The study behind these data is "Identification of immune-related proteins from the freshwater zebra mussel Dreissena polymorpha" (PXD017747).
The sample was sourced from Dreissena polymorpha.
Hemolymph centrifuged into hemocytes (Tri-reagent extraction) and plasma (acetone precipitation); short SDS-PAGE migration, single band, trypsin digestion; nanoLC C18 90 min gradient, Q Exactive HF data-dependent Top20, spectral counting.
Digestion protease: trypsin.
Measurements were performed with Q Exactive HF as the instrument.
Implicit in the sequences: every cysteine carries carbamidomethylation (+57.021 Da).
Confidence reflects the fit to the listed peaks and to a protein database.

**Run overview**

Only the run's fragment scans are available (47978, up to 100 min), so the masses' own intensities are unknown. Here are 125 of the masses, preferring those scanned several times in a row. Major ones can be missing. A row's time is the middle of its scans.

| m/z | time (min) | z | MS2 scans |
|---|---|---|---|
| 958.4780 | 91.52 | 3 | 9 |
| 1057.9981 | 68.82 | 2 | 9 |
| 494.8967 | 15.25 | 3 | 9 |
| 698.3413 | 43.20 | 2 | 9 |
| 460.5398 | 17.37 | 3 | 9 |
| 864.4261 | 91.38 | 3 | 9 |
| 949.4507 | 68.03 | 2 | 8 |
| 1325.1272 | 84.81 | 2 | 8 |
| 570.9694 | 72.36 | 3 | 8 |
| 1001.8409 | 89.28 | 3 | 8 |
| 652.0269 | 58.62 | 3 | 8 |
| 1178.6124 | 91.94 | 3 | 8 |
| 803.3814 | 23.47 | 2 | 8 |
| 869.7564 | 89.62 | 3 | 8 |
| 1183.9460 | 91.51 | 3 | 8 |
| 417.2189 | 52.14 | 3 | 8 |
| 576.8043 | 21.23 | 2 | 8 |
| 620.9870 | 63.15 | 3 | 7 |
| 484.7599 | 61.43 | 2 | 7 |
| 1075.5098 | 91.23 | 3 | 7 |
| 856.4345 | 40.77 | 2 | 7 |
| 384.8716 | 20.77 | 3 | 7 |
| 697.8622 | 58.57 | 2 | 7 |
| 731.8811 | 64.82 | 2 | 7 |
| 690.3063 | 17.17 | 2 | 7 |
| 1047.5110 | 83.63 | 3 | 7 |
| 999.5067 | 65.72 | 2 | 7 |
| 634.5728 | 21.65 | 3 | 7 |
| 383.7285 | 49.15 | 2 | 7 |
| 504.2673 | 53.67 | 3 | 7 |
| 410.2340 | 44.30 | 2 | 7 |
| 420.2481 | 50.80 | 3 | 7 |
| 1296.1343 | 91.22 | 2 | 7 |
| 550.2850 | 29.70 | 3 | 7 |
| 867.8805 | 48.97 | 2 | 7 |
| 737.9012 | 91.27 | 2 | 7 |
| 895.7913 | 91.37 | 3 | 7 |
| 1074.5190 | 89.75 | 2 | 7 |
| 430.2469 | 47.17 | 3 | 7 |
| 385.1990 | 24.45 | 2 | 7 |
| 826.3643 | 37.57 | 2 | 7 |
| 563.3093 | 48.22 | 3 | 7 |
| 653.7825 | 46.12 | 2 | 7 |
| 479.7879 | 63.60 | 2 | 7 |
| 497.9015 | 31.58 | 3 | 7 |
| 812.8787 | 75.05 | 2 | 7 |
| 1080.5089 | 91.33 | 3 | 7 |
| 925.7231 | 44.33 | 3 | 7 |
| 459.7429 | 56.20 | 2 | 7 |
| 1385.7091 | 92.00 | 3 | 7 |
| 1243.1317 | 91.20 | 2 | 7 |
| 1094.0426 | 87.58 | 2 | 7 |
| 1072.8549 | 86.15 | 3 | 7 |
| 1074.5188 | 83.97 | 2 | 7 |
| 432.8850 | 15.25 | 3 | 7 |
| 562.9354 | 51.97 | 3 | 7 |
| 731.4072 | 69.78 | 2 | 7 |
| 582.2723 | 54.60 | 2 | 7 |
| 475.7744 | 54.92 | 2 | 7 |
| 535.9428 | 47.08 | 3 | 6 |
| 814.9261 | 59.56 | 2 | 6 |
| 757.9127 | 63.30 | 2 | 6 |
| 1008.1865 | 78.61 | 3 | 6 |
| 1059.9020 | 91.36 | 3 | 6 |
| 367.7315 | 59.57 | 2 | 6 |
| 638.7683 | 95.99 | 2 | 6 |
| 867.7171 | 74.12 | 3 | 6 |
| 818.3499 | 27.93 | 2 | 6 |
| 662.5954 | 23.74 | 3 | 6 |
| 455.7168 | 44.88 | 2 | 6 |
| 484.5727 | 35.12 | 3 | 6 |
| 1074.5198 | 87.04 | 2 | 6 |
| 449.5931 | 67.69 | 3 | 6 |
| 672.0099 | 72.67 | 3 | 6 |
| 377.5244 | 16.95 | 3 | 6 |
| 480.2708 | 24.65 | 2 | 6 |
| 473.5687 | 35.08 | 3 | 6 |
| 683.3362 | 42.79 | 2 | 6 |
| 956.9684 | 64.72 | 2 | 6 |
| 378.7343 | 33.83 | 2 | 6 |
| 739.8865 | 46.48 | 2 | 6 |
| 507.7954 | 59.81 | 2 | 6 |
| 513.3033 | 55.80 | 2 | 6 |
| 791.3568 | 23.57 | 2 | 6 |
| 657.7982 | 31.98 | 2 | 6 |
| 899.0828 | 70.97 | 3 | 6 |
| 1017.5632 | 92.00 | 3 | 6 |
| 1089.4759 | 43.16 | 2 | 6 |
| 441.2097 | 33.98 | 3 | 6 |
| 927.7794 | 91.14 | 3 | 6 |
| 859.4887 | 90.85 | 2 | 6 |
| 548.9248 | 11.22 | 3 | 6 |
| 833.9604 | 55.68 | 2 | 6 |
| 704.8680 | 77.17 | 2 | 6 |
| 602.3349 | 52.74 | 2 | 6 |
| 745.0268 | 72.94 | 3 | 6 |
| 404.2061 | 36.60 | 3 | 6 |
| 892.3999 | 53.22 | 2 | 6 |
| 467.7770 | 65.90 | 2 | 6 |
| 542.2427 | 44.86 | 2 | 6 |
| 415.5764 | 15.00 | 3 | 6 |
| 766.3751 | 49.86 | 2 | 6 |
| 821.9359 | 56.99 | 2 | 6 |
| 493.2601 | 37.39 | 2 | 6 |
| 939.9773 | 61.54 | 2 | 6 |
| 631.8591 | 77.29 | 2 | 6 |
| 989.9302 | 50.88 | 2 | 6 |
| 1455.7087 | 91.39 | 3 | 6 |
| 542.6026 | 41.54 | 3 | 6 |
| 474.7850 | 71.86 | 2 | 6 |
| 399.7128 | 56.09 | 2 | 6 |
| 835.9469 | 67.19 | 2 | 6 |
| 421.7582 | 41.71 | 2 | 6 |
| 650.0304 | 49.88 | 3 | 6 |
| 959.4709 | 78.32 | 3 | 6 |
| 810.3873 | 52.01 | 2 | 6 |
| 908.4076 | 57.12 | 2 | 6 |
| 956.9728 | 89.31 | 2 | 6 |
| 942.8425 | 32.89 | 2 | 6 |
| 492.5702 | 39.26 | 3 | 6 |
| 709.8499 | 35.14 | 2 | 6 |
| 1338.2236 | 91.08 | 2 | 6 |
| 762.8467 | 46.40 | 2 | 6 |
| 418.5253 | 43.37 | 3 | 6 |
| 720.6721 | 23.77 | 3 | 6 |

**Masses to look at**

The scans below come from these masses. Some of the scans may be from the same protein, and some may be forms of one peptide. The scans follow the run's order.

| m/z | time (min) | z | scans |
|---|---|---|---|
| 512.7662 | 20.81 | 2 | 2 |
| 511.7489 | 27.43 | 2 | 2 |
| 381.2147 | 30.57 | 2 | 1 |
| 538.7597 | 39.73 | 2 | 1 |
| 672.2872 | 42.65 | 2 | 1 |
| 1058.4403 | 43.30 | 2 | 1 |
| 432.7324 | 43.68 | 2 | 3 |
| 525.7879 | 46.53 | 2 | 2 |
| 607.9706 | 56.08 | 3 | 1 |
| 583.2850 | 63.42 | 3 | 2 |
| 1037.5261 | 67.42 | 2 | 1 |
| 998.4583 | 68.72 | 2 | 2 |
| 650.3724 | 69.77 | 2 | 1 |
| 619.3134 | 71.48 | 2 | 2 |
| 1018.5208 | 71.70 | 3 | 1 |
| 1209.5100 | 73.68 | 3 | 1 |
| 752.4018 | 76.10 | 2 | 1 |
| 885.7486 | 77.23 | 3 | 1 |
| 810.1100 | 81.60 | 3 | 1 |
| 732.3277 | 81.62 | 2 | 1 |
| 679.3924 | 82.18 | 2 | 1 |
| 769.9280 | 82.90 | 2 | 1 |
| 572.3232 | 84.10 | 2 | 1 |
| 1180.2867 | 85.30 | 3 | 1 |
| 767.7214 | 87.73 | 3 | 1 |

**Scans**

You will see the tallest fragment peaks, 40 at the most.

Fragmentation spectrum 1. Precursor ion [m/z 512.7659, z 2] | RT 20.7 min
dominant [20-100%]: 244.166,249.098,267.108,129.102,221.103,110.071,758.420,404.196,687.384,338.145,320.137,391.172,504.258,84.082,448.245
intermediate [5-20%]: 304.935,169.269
Putative peptide: EHAALVCPK
Estimated confidence: secure
Source protein: ShKT domain-containing protein (DPMN_032101, A0A9D4M5X2)
Explained peaks: [(244.166, "y2"), (404.196, "y3"), (687.384, "y6"), (758.420, "y7"), (448.245, "y8++"), (267.108, "b2"), (338.145, "b3"), (129.102, "y1-H2O"), (249.098, "b2-H2O"), (320.137, "b3-H2O"), (391.172, "b4-H2O"), (504.258, "parent-NH3++"), (84.082, "imm(K-NH3)"), (110.071, "imm(H)")]

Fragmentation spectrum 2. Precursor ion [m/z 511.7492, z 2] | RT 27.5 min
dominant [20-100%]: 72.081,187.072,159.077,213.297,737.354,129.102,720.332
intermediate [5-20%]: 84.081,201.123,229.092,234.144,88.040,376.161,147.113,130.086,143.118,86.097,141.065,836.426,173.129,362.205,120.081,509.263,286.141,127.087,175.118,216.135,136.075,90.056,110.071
Putative peptide: DAVNNFQSK
Estimated confidence: secure
Source protein: Apple domain-containing protein (DPMN_077592, A0A9D3YQX1)
Explained peaks: [(147.113, "y1"), (234.144, "y2"), (362.205, "y3"), (509.263, "y4"), (737.354, "y6"), (836.426, "y7"), (187.072, "b2"), (286.141, "b3"), (129.102, "y1-H2O"), (130.086, "y1-NH3"), (216.135, "y2-H2O"), (720.332, "y6-NH3"), (88.040, "a1"), (159.077, "a2"), (229.092, "int NN"), (376.161, "int NNF"), (72.081, "imm(V)"), (84.081, "imm(K-NH3)"), (120.081, "imm(F)")]

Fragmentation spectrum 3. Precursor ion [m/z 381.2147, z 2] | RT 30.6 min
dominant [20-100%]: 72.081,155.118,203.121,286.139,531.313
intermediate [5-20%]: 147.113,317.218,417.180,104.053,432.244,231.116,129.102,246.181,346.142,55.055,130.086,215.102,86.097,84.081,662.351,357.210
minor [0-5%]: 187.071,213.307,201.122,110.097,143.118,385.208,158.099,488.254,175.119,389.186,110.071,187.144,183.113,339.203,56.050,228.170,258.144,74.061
Putative peptide: VMVDAVK
Estimated confidence: secure
Source protein: Apple domain-containing protein (DPMN_077592, A0A9D3YQX1)
Explained peaks: [(147.113, "y1"), (246.181, "y2"), (317.218, "y3"), (432.244, "y4"), (531.313, "y5"), (662.351, "y6"), (231.116, "b2"), (129.102, "y1-H2O"), (130.086, "y1-NH3"), (228.170, "y2-H2O"), (203.121, "a2"), (187.071, "int DA"), (215.102, "int VD"), (286.139, "int VDA"), (346.142, "int MVD"), (385.208, "int VDAV"), (417.180, "int MVDA"), (72.081, "imm(V)"), (84.081, "imm(K-NH3)"), (104.053, "imm(M)")]

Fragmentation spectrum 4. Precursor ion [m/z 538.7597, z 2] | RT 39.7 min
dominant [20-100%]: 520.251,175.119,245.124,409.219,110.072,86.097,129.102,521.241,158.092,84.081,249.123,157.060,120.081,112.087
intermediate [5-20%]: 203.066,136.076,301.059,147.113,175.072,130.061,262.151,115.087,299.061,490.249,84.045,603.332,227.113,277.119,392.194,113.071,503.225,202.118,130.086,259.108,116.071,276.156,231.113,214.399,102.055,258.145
Putative peptide: SDGDVIDVEK
Estimated confidence: secure
Source protein: Uncharacterized protein (DPMN_037661, A0A9D4MBD4)
Explained peaks: [(147.113, "y1"), (276.156, "y2"), (490.249, "y4"), (603.332, "y5"), (409.219, "y7++"), (203.066, "b2"), (129.102, "y1-H2O"), (130.086, "y1-NH3"), (258.145, "y2-H2O"), (175.072, "a2"), (84.045, "imm(E-H2O)"), (84.081, "imm(K-NH3)"), (86.097, "imm(L/I)"), (102.055, "imm(E)")]

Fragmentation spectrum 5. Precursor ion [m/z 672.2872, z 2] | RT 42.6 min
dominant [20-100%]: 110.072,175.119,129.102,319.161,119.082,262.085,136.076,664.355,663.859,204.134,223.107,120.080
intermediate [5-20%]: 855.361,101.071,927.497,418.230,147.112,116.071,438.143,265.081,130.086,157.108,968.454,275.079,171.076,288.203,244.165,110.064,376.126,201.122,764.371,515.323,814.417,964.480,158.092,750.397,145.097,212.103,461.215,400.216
Putative peptide: TCNLCNYVN[+0.9840]GK
Estimated confidence: secure
Source protein: ShKT domain-containing protein (DPMN_032101, A0A9D4M5X2)
Explained peaks: [(147.112, "y1"), (204.134, "y2"), (319.161, "y3"), (418.230, "y4"), (855.361, "y7"), (968.454, "y8"), (262.085, "b2"), (376.126, "b3"), (129.102, "y1-H2O"), (130.086, "y1-NH3"), (400.216, "y4-H2O"), (438.143, "int CNY"), (136.076, "imm(Y)")]

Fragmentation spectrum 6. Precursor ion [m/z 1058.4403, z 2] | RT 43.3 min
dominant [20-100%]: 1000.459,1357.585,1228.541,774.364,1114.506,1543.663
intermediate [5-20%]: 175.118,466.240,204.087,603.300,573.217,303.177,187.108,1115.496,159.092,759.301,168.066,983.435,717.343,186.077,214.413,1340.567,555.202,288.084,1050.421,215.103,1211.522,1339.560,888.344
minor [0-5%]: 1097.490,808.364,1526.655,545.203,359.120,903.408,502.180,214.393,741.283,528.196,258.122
Putative peptide: DVGDDAWENNPEGNHYQR
Estimated confidence: secure
Source protein: Apple domain-containing protein (DPMN_077592, A0A9D3YQX1)
Explained peaks: [(175.118, "y1"), (303.177, "y2"), (466.240, "y3"), (603.300, "y4"), (717.343, "y5"), (774.364, "y6"), (903.408, "y7"), (1000.459, "y8"), (1114.506, "y9"), (1228.541, "y10"), (1357.585, "y11"), (1543.663, "y12"), (215.103, "b2"), (502.180, "b5"), (573.217, "b6"), (759.301, "b7"), (888.344, "b8"), (983.435, "y8-NH3"), (1097.490, "y9-NH3"), (1211.522, "y10-NH3"), (1339.560, "y11-H2O"), (1340.567, "y11-NH3"), (1526.655, "y12-NH3"), (555.202, "b6-H2O"), (741.283, "b7-H2O"), (187.108, "a2"), (258.122, "int AW"), (288.084, "int GDD"), (359.120, "int GDDA"), (159.092, "imm(W)")]

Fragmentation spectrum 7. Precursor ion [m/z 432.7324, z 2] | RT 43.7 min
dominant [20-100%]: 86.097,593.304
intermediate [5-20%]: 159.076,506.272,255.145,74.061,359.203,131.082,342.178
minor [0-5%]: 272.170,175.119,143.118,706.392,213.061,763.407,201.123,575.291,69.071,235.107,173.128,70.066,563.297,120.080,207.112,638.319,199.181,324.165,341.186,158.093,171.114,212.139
Putative peptide: TGISFSPR
Estimated confidence: secure
Source protein: Apple domain-containing protein (DPMN_077592, A0A9D3YQX1)
Explained peaks: [(175.119, "y1"), (272.170, "y2"), (359.203, "y3"), (506.272, "y4"), (706.392, "y6"), (763.407, "y7"), (159.076, "b2"), (158.093, "y1-NH3"), (255.145, "y2-NH3"), (342.178, "y3-NH3"), (341.186, "b4-H2O"), (575.291, "b6-H2O"), (74.061, "a1"), (131.082, "a2"), (143.118, "int GI-CO"), (171.114, "int GI"), (173.128, "int IS-CO"), (201.123, "int IS"), (207.112, "int SF-CO"), (235.107, "int SF"), (70.066, "imm(P)"), (86.097, "imm(L/I)"), (120.080, "imm(F)")]

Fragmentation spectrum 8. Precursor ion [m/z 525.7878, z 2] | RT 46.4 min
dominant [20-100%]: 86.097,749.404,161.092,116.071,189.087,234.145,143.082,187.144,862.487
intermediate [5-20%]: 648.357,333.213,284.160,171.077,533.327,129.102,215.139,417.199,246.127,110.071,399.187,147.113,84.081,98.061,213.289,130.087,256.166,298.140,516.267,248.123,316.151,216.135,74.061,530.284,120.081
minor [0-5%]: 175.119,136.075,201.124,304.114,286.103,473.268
Putative peptide: STLTDSLVSK
Estimated confidence: secure
Source protein: Tr-type G domain-containing protein (DPMN_107685, A0A9D4K7C8)
Explained peaks: [(147.113, "y1"), (234.145, "y2"), (333.213, "y3"), (533.327, "y5"), (648.357, "y6"), (749.404, "y7"), (862.487, "y8"), (189.087, "b2"), (129.102, "y1-H2O"), (130.087, "y1-NH3"), (216.135, "y2-H2O"), (473.268, "y9-H2O++"), (171.077, "b2-H2O"), (284.160, "b3-H2O"), (161.092, "a2"), (187.144, "int TL-CO"), (201.124, "int SL"), (215.139, "int TL"), (286.103, "int TDS-H2O"), (298.140, "int DSL-H2O"), (304.114, "int TDS"), (316.151, "int DSL"), (417.199, "int LTDS"), (74.061, "imm(T)"), (84.081, "imm(K-NH3)"), (86.097, "imm(L/I)")]

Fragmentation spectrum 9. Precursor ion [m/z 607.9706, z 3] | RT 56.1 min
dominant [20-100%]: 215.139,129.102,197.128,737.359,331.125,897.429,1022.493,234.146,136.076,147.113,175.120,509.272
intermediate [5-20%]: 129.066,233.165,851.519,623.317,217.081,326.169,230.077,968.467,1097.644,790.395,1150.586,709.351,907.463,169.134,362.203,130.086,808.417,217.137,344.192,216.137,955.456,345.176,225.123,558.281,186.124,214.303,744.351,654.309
Compared with scan 2, the neutral mass is about 799.41 Da heavier. Shared peaks include that scan's y1, y2, y3, y4 and y6.
Putative peptide: EITDNVKDAVNNFQSK
Estimated confidence: secure
Source protein: Apple domain-containing protein (DPMN_077592, A0A9D3YQX1)
Explained peaks: [(147.113, "y1"), (234.146, "y2"), (362.203, "y3"), (509.272, "y4"), (623.317, "y5"), (737.359, "y6"), (907.463, "y8"), (1022.493, "y9"), (1150.586, "y10"), (790.395, "y14++"), (129.102, "y1-H2O"), (130.086, "y1-NH3"), (216.137, "y2-H2O"), (344.192, "y3-H2O"), (345.176, "y3-NH3"), (225.123, "b2-H2O"), (326.169, "b3-H2O"), (654.309, "b6-H2O"), (897.429, "b8-H2O"), (968.467, "b9-H2O"), (215.139, "a2"), (217.081, "int TD"), (230.077, "int DN"), (331.125, "int TDN")]

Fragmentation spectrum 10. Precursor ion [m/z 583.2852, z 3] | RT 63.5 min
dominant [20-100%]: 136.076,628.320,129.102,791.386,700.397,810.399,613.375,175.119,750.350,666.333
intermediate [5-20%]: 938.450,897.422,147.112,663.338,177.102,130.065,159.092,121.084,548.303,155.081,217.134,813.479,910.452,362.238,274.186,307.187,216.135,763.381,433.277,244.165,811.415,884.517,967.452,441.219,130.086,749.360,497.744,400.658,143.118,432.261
Putative peptide: RLWGDYFFDDASKK
Estimated confidence: secure
Source protein: Tr-type G domain-containing protein (DPMN_107685, A0A9D4K7C8)
Explained peaks: [(147.112, "y1"), (362.238, "y3"), (433.277, "y4"), (548.303, "y5"), (663.338, "y6"), (810.399, "y7"), (628.320, "b5"), (791.386, "b6"), (938.450, "b7"), (129.102, "y1-H2O"), (130.086, "y1-NH3"), (910.452, "a7"), (216.135, "int SK"), (136.076, "imm(Y)"), (159.092, "imm(W)")]

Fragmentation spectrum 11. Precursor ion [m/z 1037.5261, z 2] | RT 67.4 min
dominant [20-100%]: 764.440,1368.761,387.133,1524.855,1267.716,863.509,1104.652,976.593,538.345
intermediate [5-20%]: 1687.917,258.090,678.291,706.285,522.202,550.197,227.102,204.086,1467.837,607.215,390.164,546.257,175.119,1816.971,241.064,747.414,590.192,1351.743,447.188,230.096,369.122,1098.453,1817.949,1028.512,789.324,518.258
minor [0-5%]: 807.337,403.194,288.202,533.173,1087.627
Putative peptide: CPEYGVTYQIVPEHIIR
Estimated confidence: secure
Source protein: Apple domain-containing protein (DPMN_077592, A0A9D3YQX1)
Explained peaks: [(175.119, "y1"), (288.202, "y2"), (538.345, "y4"), (764.440, "y6"), (863.509, "y7"), (976.593, "y8"), (1104.652, "y9"), (1267.716, "y10"), (1368.761, "y11"), (1467.837, "y12"), (1524.855, "y13"), (1687.917, "y14"), (1816.971, "y15"), (258.090, "b2"), (387.133, "b3"), (550.197, "b4"), (607.215, "b5"), (706.285, "b6"), (807.337, "b7"), (1098.453, "b9"), (747.414, "y6-NH3"), (1087.627, "y9-NH3"), (1351.743, "y11-NH3"), (369.122, "b3-H2O"), (789.324, "b7-H2O"), (230.096, "a2"), (522.202, "a4"), (678.291, "a6"), (1028.512, "parent-H2O++"), (227.102, "int PE"), (390.164, "int PEY"), (447.188, "int PEYG"), (546.257, "int PEYGV")]

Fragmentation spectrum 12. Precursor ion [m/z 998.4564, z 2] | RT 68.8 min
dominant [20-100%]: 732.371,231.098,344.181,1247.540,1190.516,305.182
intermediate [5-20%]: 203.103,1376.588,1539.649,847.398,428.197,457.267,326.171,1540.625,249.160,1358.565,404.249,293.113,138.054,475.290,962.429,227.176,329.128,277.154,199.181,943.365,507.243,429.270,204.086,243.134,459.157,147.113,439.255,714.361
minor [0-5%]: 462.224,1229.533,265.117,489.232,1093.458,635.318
Putative peptide: TELLYEGPMDDPCAVGTK
Estimated confidence: secure
Source protein: Tr-type G domain-containing protein (DPMN_107685, A0A9D4K7C8)
Explained peaks: [(147.113, "y1"), (305.182, "y3"), (404.249, "y4"), (475.290, "y5"), (635.318, "y6"), (732.371, "y7"), (847.398, "y8"), (962.429, "y9"), (1093.458, "y10"), (1190.516, "y11"), (1247.540, "y12"), (1376.588, "y13"), (1539.649, "y14"), (231.098, "b2"), (344.181, "b3"), (457.267, "b4"), (714.361, "y7-H2O"), (1229.533, "y12-H2O"), (1358.565, "y13-H2O"), (326.171, "b3-H2O"), (439.255, "b4-H2O"), (203.103, "a2"), (429.270, "a4"), (199.181, "int LL-CO"), (227.176, "int LL"), (243.134, "int EL"), (249.160, "int LY-CO"), (265.117, "int YE-CO"), (277.154, "int LY"), (293.113, "int YE"), (329.128, "int PCA"), (428.197, "int PCAV"), (459.157, "int PMDD")]

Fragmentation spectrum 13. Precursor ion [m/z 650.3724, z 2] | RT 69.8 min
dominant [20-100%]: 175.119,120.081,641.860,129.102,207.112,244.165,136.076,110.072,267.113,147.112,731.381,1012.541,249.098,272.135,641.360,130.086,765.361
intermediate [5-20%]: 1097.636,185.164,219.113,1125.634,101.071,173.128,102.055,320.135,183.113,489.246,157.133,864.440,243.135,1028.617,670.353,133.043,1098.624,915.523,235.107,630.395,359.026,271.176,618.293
Putative peptide: RDLVGELASAIR
Estimated confidence: probable
Source protein: alpha-L-fucosidase (DPMN_150075, A0A9D4J1P8)
Explained peaks: [(175.119, "y1"), (630.395, "y6"), (915.523, "y9"), (1028.617, "y10"), (272.135, "b2"), (670.353, "b6"), (1012.541, "b10"), (1125.634, "b11"), (271.176, "y2-NH3"), (1097.636, "a11"), (641.360, "parent-H2O++"), (641.860, "parent-NH3++"), (102.055, "imm(E)")]
Apparently also in the isolation window: KCVTFEVEQVIEMNPK (3+, m/z 650.99): y1 147.112, y2 244.165, b4 489.246, y5 618.293, y6 731.381, b6 765.361

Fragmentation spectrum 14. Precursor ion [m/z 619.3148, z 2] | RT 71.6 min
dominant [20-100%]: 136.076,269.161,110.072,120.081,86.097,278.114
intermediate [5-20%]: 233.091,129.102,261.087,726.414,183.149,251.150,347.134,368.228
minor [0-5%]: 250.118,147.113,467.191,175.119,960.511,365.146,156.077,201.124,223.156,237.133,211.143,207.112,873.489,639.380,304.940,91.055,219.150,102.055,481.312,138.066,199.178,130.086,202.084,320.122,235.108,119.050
Putative peptide: YNSFSGTLIHV
Estimated confidence: secure
Source protein: C1q domain-containing protein (DPMN_132873, A0A9D4FUL3)
Explained peaks: [(368.228, "y3"), (481.312, "y4"), (639.380, "y6"), (726.414, "y7"), (873.489, "y8"), (960.511, "y9"), (278.114, "b2"), (365.146, "b3"), (237.133, "y2-H2O"), (261.087, "b2-NH3"), (347.134, "b3-H2O"), (250.118, "a2"), (202.084, "int NS"), (207.112, "int SF-CO"), (223.156, "int IH-CO"), (235.108, "int SF"), (251.150, "int IH"), (86.097, "imm(L/I)"), (110.072, "imm(H)"), (120.081, "imm(F)"), (136.076, "imm(Y)")]

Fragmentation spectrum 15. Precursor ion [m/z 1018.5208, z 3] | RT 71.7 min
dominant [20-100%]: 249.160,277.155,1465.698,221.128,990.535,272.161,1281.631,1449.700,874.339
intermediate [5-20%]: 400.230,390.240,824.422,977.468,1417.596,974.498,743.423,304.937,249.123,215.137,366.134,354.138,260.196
Putative peptide: YILTPIYTVFKECQEAEHSPELKEK via the M+1 peak
Estimated confidence: uncertain
Source protein: Tr-type G domain-containing protein (DPMN_107685, A0A9D4K7C8), if the peptide is right
Explained peaks: [(743.423, "y6"), (1281.631, "y21++"), (277.155, "b2"), (390.240, "b3"), (249.160, "a2"), (354.138, "int EHS")]

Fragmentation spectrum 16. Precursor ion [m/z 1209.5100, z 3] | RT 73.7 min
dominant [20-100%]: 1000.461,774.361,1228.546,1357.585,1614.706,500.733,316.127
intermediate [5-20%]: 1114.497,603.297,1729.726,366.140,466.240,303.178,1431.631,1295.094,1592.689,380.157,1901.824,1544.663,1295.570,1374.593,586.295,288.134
Compared with scan 6, the neutral mass is about 1510.64 Da heavier. Shared peaks include that scan's y2, y3, y4, y6, y8, y9, y10 and y11.
Putative peptide: WEQCYLSADVMKDVGDDAWENNPEGNHYQR
Estimated confidence: probable
Source protein: Apple domain-containing protein (DPMN_077592, A0A9D3YQX1)
Explained peaks: [(303.178, "y2"), (466.240, "y3"), (603.297, "y4"), (774.361, "y6"), (1000.461, "y8"), (500.733, "y8++"), (1114.497, "y9"), (1228.546, "y10"), (1357.585, "y11"), (1614.706, "y13"), (1729.726, "y14"), (316.127, "b2"), (288.134, "a2")]

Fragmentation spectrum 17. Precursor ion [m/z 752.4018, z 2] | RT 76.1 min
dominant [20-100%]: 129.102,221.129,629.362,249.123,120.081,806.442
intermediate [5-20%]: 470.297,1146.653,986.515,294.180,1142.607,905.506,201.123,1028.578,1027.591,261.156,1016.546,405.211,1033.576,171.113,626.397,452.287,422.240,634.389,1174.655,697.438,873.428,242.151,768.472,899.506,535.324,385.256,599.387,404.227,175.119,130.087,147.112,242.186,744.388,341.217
Putative peptide: unknown

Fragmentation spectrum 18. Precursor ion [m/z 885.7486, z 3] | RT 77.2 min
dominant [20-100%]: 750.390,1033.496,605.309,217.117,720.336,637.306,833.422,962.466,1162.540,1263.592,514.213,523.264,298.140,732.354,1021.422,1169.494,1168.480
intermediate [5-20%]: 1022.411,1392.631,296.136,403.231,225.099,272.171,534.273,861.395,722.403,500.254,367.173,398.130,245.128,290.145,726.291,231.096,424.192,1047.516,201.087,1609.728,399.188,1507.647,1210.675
Putative peptide: SHAAGVNIPAETDETEAEIDAMIDR
Estimated confidence: secure
Source protein: Apple domain-containing protein (DPMN_077592, A0A9D3YQX1)
Explained peaks: [(290.145, "y2"), (403.231, "y3"), (534.273, "y4"), (605.309, "y5"), (720.336, "y6"), (833.422, "y7"), (962.466, "y8"), (1033.496, "y9"), (1162.540, "y10"), (1507.647, "y13"), (225.099, "b2"), (296.136, "b3"), (367.173, "b4"), (424.192, "b5"), (523.264, "b6"), (637.306, "b7"), (750.390, "b8"), (1047.516, "b11"), (1263.592, "b13"), (1392.631, "b14"), (201.087, "int AE"), (231.096, "int ET"), (298.140, "int PAE"), (399.188, "int PAET"), (514.213, "int PAETD")]

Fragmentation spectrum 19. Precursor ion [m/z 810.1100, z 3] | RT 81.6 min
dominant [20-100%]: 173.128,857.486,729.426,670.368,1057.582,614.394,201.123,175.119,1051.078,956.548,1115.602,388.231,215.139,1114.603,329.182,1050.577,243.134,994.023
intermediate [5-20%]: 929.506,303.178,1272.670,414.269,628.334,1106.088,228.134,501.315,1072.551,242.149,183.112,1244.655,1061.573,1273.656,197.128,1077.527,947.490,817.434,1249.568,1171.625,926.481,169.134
Putative peptide: TVQIEYRGPVEVTVQDILGGVR
Estimated confidence: secure
Source protein: GMP reductase (DPMN_171587, A0A9D4DZE6)
Explained peaks: [(175.119, "y1"), (388.231, "y4"), (501.315, "y5"), (614.394, "y6"), (729.426, "y7"), (857.486, "y8"), (956.548, "y9"), (1057.582, "y10"), (929.506, "y17++"), (994.023, "y18++"), (1050.577, "y19++"), (1114.603, "y20++"), (201.123, "b2"), (329.182, "b3"), (947.490, "b8"), (1272.670, "b11"), (1106.088, "y20-NH3++"), (183.112, "b2-H2O"), (173.128, "a2"), (1244.655, "a11"), (169.134, "int PV-CO"), (197.128, "int PV"), (215.139, "int IE-CO"), (228.134, "int VQ"), (242.149, "int QI"), (243.134, "int IE"), (1051.078, "y19++ isotope")]

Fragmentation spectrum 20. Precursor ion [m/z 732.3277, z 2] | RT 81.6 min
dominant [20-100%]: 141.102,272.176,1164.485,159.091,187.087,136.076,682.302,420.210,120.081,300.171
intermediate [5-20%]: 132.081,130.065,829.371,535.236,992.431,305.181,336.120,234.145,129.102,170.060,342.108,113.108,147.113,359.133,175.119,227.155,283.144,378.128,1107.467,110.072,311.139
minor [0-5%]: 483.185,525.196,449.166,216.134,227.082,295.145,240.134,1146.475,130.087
Putative peptide: LWGDYFFDDASK
Estimated confidence: probable
Source protein: Tr-type G domain-containing protein (DPMN_107685, A0A9D4K7C8)
Explained peaks: [(147.113, "y1"), (234.145, "y2"), (305.181, "y3"), (420.210, "y4"), (535.236, "y5"), (682.302, "y6"), (829.371, "y7"), (992.431, "y8"), (1107.467, "y9"), (1164.485, "y10"), (300.171, "b2"), (129.102, "y1-H2O"), (130.087, "y1-NH3"), (216.134, "y2-H2O"), (1146.475, "y10-H2O"), (272.176, "a2"), (283.144, "int YF-CO"), (295.145, "int FF"), (311.139, "int YF"), (336.120, "int GDY"), (359.133, "int WGD"), (378.128, "int FDD"), (449.166, "int FDDA"), (483.185, "int GDYF"), (525.196, "int FFDD"), (120.081, "imm(F)"), (136.076, "imm(Y)"), (159.091, "imm(W)")]

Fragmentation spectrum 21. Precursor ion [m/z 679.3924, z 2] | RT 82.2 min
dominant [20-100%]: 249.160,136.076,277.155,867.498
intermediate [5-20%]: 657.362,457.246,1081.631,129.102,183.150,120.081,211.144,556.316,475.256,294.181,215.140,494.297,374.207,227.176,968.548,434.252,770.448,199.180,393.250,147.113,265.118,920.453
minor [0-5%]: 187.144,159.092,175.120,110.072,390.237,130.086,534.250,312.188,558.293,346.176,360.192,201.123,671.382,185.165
Putative peptide: YILTPIYTVFK
Estimated confidence: secure
Source protein: Tr-type G domain-containing protein (DPMN_107685, A0A9D4K7C8)
Explained peaks: [(147.113, "y1"), (294.181, "y2"), (393.250, "y3"), (494.297, "y4"), (657.362, "y5"), (770.448, "y6"), (867.498, "y7"), (434.252, "y7++"), (968.548, "y8"), (1081.631, "y9"), (277.155, "b2"), (390.237, "b3"), (129.102, "y1-H2O"), (130.086, "y1-NH3"), (249.160, "a2"), (183.150, "int PI-CO"), (187.144, "int LT-CO"), (199.180, "int IL-CO"), (201.123, "int TV"), (211.144, "int PI"), (215.140, "int LT"), (227.176, "int IL"), (265.118, "int YT"), (374.207, "int PIY"), (475.256, "int TPIY"), (120.081, "imm(F)"), (136.076, "imm(Y)")]

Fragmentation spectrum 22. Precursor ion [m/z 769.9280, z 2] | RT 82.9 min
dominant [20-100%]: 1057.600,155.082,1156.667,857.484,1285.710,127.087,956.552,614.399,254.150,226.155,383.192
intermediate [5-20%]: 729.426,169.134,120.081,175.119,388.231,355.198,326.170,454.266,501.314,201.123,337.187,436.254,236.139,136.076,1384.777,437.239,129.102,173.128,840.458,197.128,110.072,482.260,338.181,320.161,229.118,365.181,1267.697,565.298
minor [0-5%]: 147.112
Against scan 19, the neutral mass is about 889.47 Da lighter. Recurring here: scan 19's y1, y4, y5, y6, y7, y8, y9 and y10.
Putative peptide: GPVEVTVQDILGGVR
Estimated confidence: secure
Source protein: GMP reductase (DPMN_171587, A0A9D4DZE6)
Explained peaks: [(175.119, "y1"), (388.231, "y4"), (501.314, "y5"), (614.399, "y6"), (729.426, "y7"), (857.484, "y8"), (956.552, "y9"), (1057.600, "y10"), (1156.667, "y11"), (1285.710, "y12"), (1384.777, "y13"), (155.082, "b2"), (254.150, "b3"), (383.192, "b4"), (482.260, "b5"), (840.458, "y8-NH3"), (1267.697, "y12-H2O"), (236.139, "b3-H2O"), (365.181, "b4-H2O"), (565.298, "b6-H2O"), (127.087, "a2"), (226.155, "a3"), (355.198, "a4"), (454.266, "a5"), (169.134, "int PV-CO"), (173.128, "int VT-CO"), (197.128, "int PV"), (201.123, "int VT"), (229.118, "int VE"), (326.170, "int PVE")]

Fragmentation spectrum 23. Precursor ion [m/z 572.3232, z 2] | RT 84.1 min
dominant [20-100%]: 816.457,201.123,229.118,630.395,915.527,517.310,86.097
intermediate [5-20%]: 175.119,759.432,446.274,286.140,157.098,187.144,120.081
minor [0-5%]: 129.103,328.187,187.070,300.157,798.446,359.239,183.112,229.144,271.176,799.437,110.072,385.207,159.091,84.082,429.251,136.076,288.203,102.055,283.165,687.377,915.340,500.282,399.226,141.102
Compared with scan 13, the neutral mass is about 156.10 Da lighter. Recurring here: scan 13's y1, y6 and y9.
Putative peptide: DLVGELASAIR
Estimated confidence: secure
Source protein: alpha-L-fucosidase (DPMN_150075, A0A9D4J1P8)
Explained peaks: [(175.119, "y1"), (288.203, "y2"), (359.239, "y3"), (446.274, "y4"), (517.310, "y5"), (630.395, "y6"), (759.432, "y7"), (816.457, "y8"), (915.527, "y9"), (229.118, "b2"), (328.187, "b3"), (385.207, "b4"), (271.176, "y2-NH3"), (500.282, "y5-NH3"), (798.446, "y8-H2O"), (799.437, "y8-NH3"), (201.123, "a2"), (129.103, "int VG-CO"), (157.098, "int VG"), (187.070, "int GE"), (286.140, "int VGE"), (300.157, "int GEL"), (399.226, "int LVGE"), (86.097, "imm(L/I)"), (102.055, "imm(E)")]

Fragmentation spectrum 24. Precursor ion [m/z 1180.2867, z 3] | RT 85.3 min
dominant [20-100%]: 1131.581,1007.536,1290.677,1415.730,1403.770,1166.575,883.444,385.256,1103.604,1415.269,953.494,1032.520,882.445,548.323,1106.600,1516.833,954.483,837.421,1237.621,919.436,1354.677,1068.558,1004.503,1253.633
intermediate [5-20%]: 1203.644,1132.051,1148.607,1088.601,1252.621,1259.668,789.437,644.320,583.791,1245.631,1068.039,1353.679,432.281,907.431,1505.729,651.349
Putative peptide: RINEMTSSLVKLENENYLISDSLVELDTALK via the M+1 peak
Estimated confidence: probable
Source protein: Apple domain-containing protein (DPMN_077592, A0A9D3YQX1)
Explained peaks: [(432.281, "y4"), (789.437, "y7"), (1088.601, "y10"), (1203.644, "y11"), (1290.677, "y12"), (1403.770, "y13"), (1516.833, "y14"), (644.320, "b5"), (919.436, "b8"), (1032.520, "b9"), (1131.581, "b10"), (1259.668, "b11"), (1068.039, "b18++"), (953.494, "y17-NH3++")]

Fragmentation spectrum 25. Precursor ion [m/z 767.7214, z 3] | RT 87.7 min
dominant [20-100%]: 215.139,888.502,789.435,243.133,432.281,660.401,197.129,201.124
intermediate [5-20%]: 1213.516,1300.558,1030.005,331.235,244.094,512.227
Putative peptide: LENENYLISDSLVELDTALK with a sodium ion in place of a proton (+21.982 Da); the site is not settled
Estimated confidence: uncertain
Source protein: Apple domain-containing protein (DPMN_077592, A0A9D3YQX1), if the peptide is right
Explained peaks: [(331.235, "y3"), (432.281, "y4"), (660.401, "y6"), (789.435, "y7"), (888.502, "y8"), (1030.005, "y18++"), (243.133, "b2"), (1213.516, "b10"), (1300.558, "b11"), (215.139, "a2"), (201.124, "int IS"), (244.094, "int EN")]

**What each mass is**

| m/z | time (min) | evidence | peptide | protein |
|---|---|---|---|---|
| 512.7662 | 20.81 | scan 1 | EHAALVCPK | ShKT domain-containing protein (A0A9D4M5X2) |
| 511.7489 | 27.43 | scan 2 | DAVNNFQSK | Apple domain-containing protein (A0A9D3YQX1) |
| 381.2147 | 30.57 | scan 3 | VMVDAVK | Apple domain-containing protein (A0A9D3YQX1) |
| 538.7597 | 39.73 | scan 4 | SDGDVIDVEK | Uncharacterized protein (A0A9D4MBD4) |
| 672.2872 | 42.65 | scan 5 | TCNLCNYVN[+0.9840]GK | ShKT domain-containing protein (A0A9D4M5X2) |
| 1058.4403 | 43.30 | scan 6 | DVGDDAWENNPEGNHYQR | Apple domain-containing protein (A0A9D3YQX1) |
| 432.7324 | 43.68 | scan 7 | TGISFSPR | Apple domain-containing protein (A0A9D3YQX1) |
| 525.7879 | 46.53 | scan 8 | STLTDSLVSK | Tr-type G domain-containing protein (A0A9D4K7C8) |
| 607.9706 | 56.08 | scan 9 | EITDNVKDAVNNFQSK | Apple domain-containing protein (A0A9D3YQX1) |
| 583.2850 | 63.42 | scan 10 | RLWGDYFFDDASKK | Tr-type G domain-containing protein (A0A9D4K7C8) |
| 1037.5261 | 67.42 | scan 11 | CPEYGVTYQIVPEHIIR | Apple domain-containing protein (A0A9D3YQX1) |
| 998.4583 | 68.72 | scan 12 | TELLYEGPMDDPCAVGTK | Tr-type G domain-containing protein (A0A9D4K7C8) |
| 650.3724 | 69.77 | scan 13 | RDLVGELASAIR | alpha-L-fucosidase (A0A9D4J1P8) |
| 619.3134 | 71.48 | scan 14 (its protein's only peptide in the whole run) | YNSFSGTLIHV | C1q domain-containing protein (A0A9D4FUL3) (rests on one peptide) |
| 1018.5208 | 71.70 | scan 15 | YILTPIYTVFKECQEAEHSPELKEK via the M+1 peak (uncertain) | Tr-type G domain-containing protein (A0A9D4K7C8), if the peptide is right |
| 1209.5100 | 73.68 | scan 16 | WEQCYLSADVMKDVGDDAWENNPEGNHYQR | Apple domain-containing protein (A0A9D3YQX1) |
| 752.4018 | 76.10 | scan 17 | unknown | - |
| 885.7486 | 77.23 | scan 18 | SHAAGVNIPAETDETEAEIDAMIDR | Apple domain-containing protein (A0A9D3YQX1) |
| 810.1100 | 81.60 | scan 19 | TVQIEYRGPVEVTVQDILGGVR | GMP reductase (A0A9D4DZE6) |
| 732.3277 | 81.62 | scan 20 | LWGDYFFDDASK | Tr-type G domain-containing protein (A0A9D4K7C8) |
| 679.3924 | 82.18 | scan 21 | YILTPIYTVFK | Tr-type G domain-containing protein (A0A9D4K7C8) |
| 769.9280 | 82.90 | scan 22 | GPVEVTVQDILGGVR | GMP reductase (A0A9D4DZE6) |
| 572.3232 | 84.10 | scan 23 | DLVGELASAIR | alpha-L-fucosidase (A0A9D4J1P8) |
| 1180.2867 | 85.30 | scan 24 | RINEMTSSLVKLENENYLISDSLVELDTALK via the M+1 peak | Apple domain-containing protein (A0A9D3YQX1) |
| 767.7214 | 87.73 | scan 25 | LENENYLISDSLVELDTALK with a sodium ion in place of a proton (+21.982 Da) (unlocalised) (only a guess) | Apple domain-containing protein (A0A9D3YQX1), if the peptide is right |

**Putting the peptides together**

- Scans 1 and 5: 2 peptides of ShKT domain-containing protein (DPMN_032101, A0A9D4M5X2). These scans cover residues 47-66 of its 110 residues.
- Scans 2, 3, 6, 7, 9, 11, 16, 18 and 24: 9 peptides of Apple domain-containing protein (DPMN_077592, A0A9D3YQX1). These scans cover residues 28-83, 107-113, 129-144, 195-202, 210-226 and 262-291 of its 294 residues. Scan 25 may belong here too.
- Scans 8, 10, 12, 20 and 21: 5 peptides of Tr-type G domain-containing protein (DPMN_107685, A0A9D4K7C8). These scans cover residues 33-42, 248-261, 281-291 and 363-380 of its 689 residues. Scan 15 may belong here too.
- Scans 13 and 23: 2 peptides of alpha-L-fucosidase (DPMN_150075, A0A9D4J1P8). These scans cover residues 146-157 of its 458 residues.
- Scans 19 and 22: 2 peptides of GMP reductase (DPMN_171587, A0A9D4DZE6). These scans cover residues 292-313 of its 351 residues.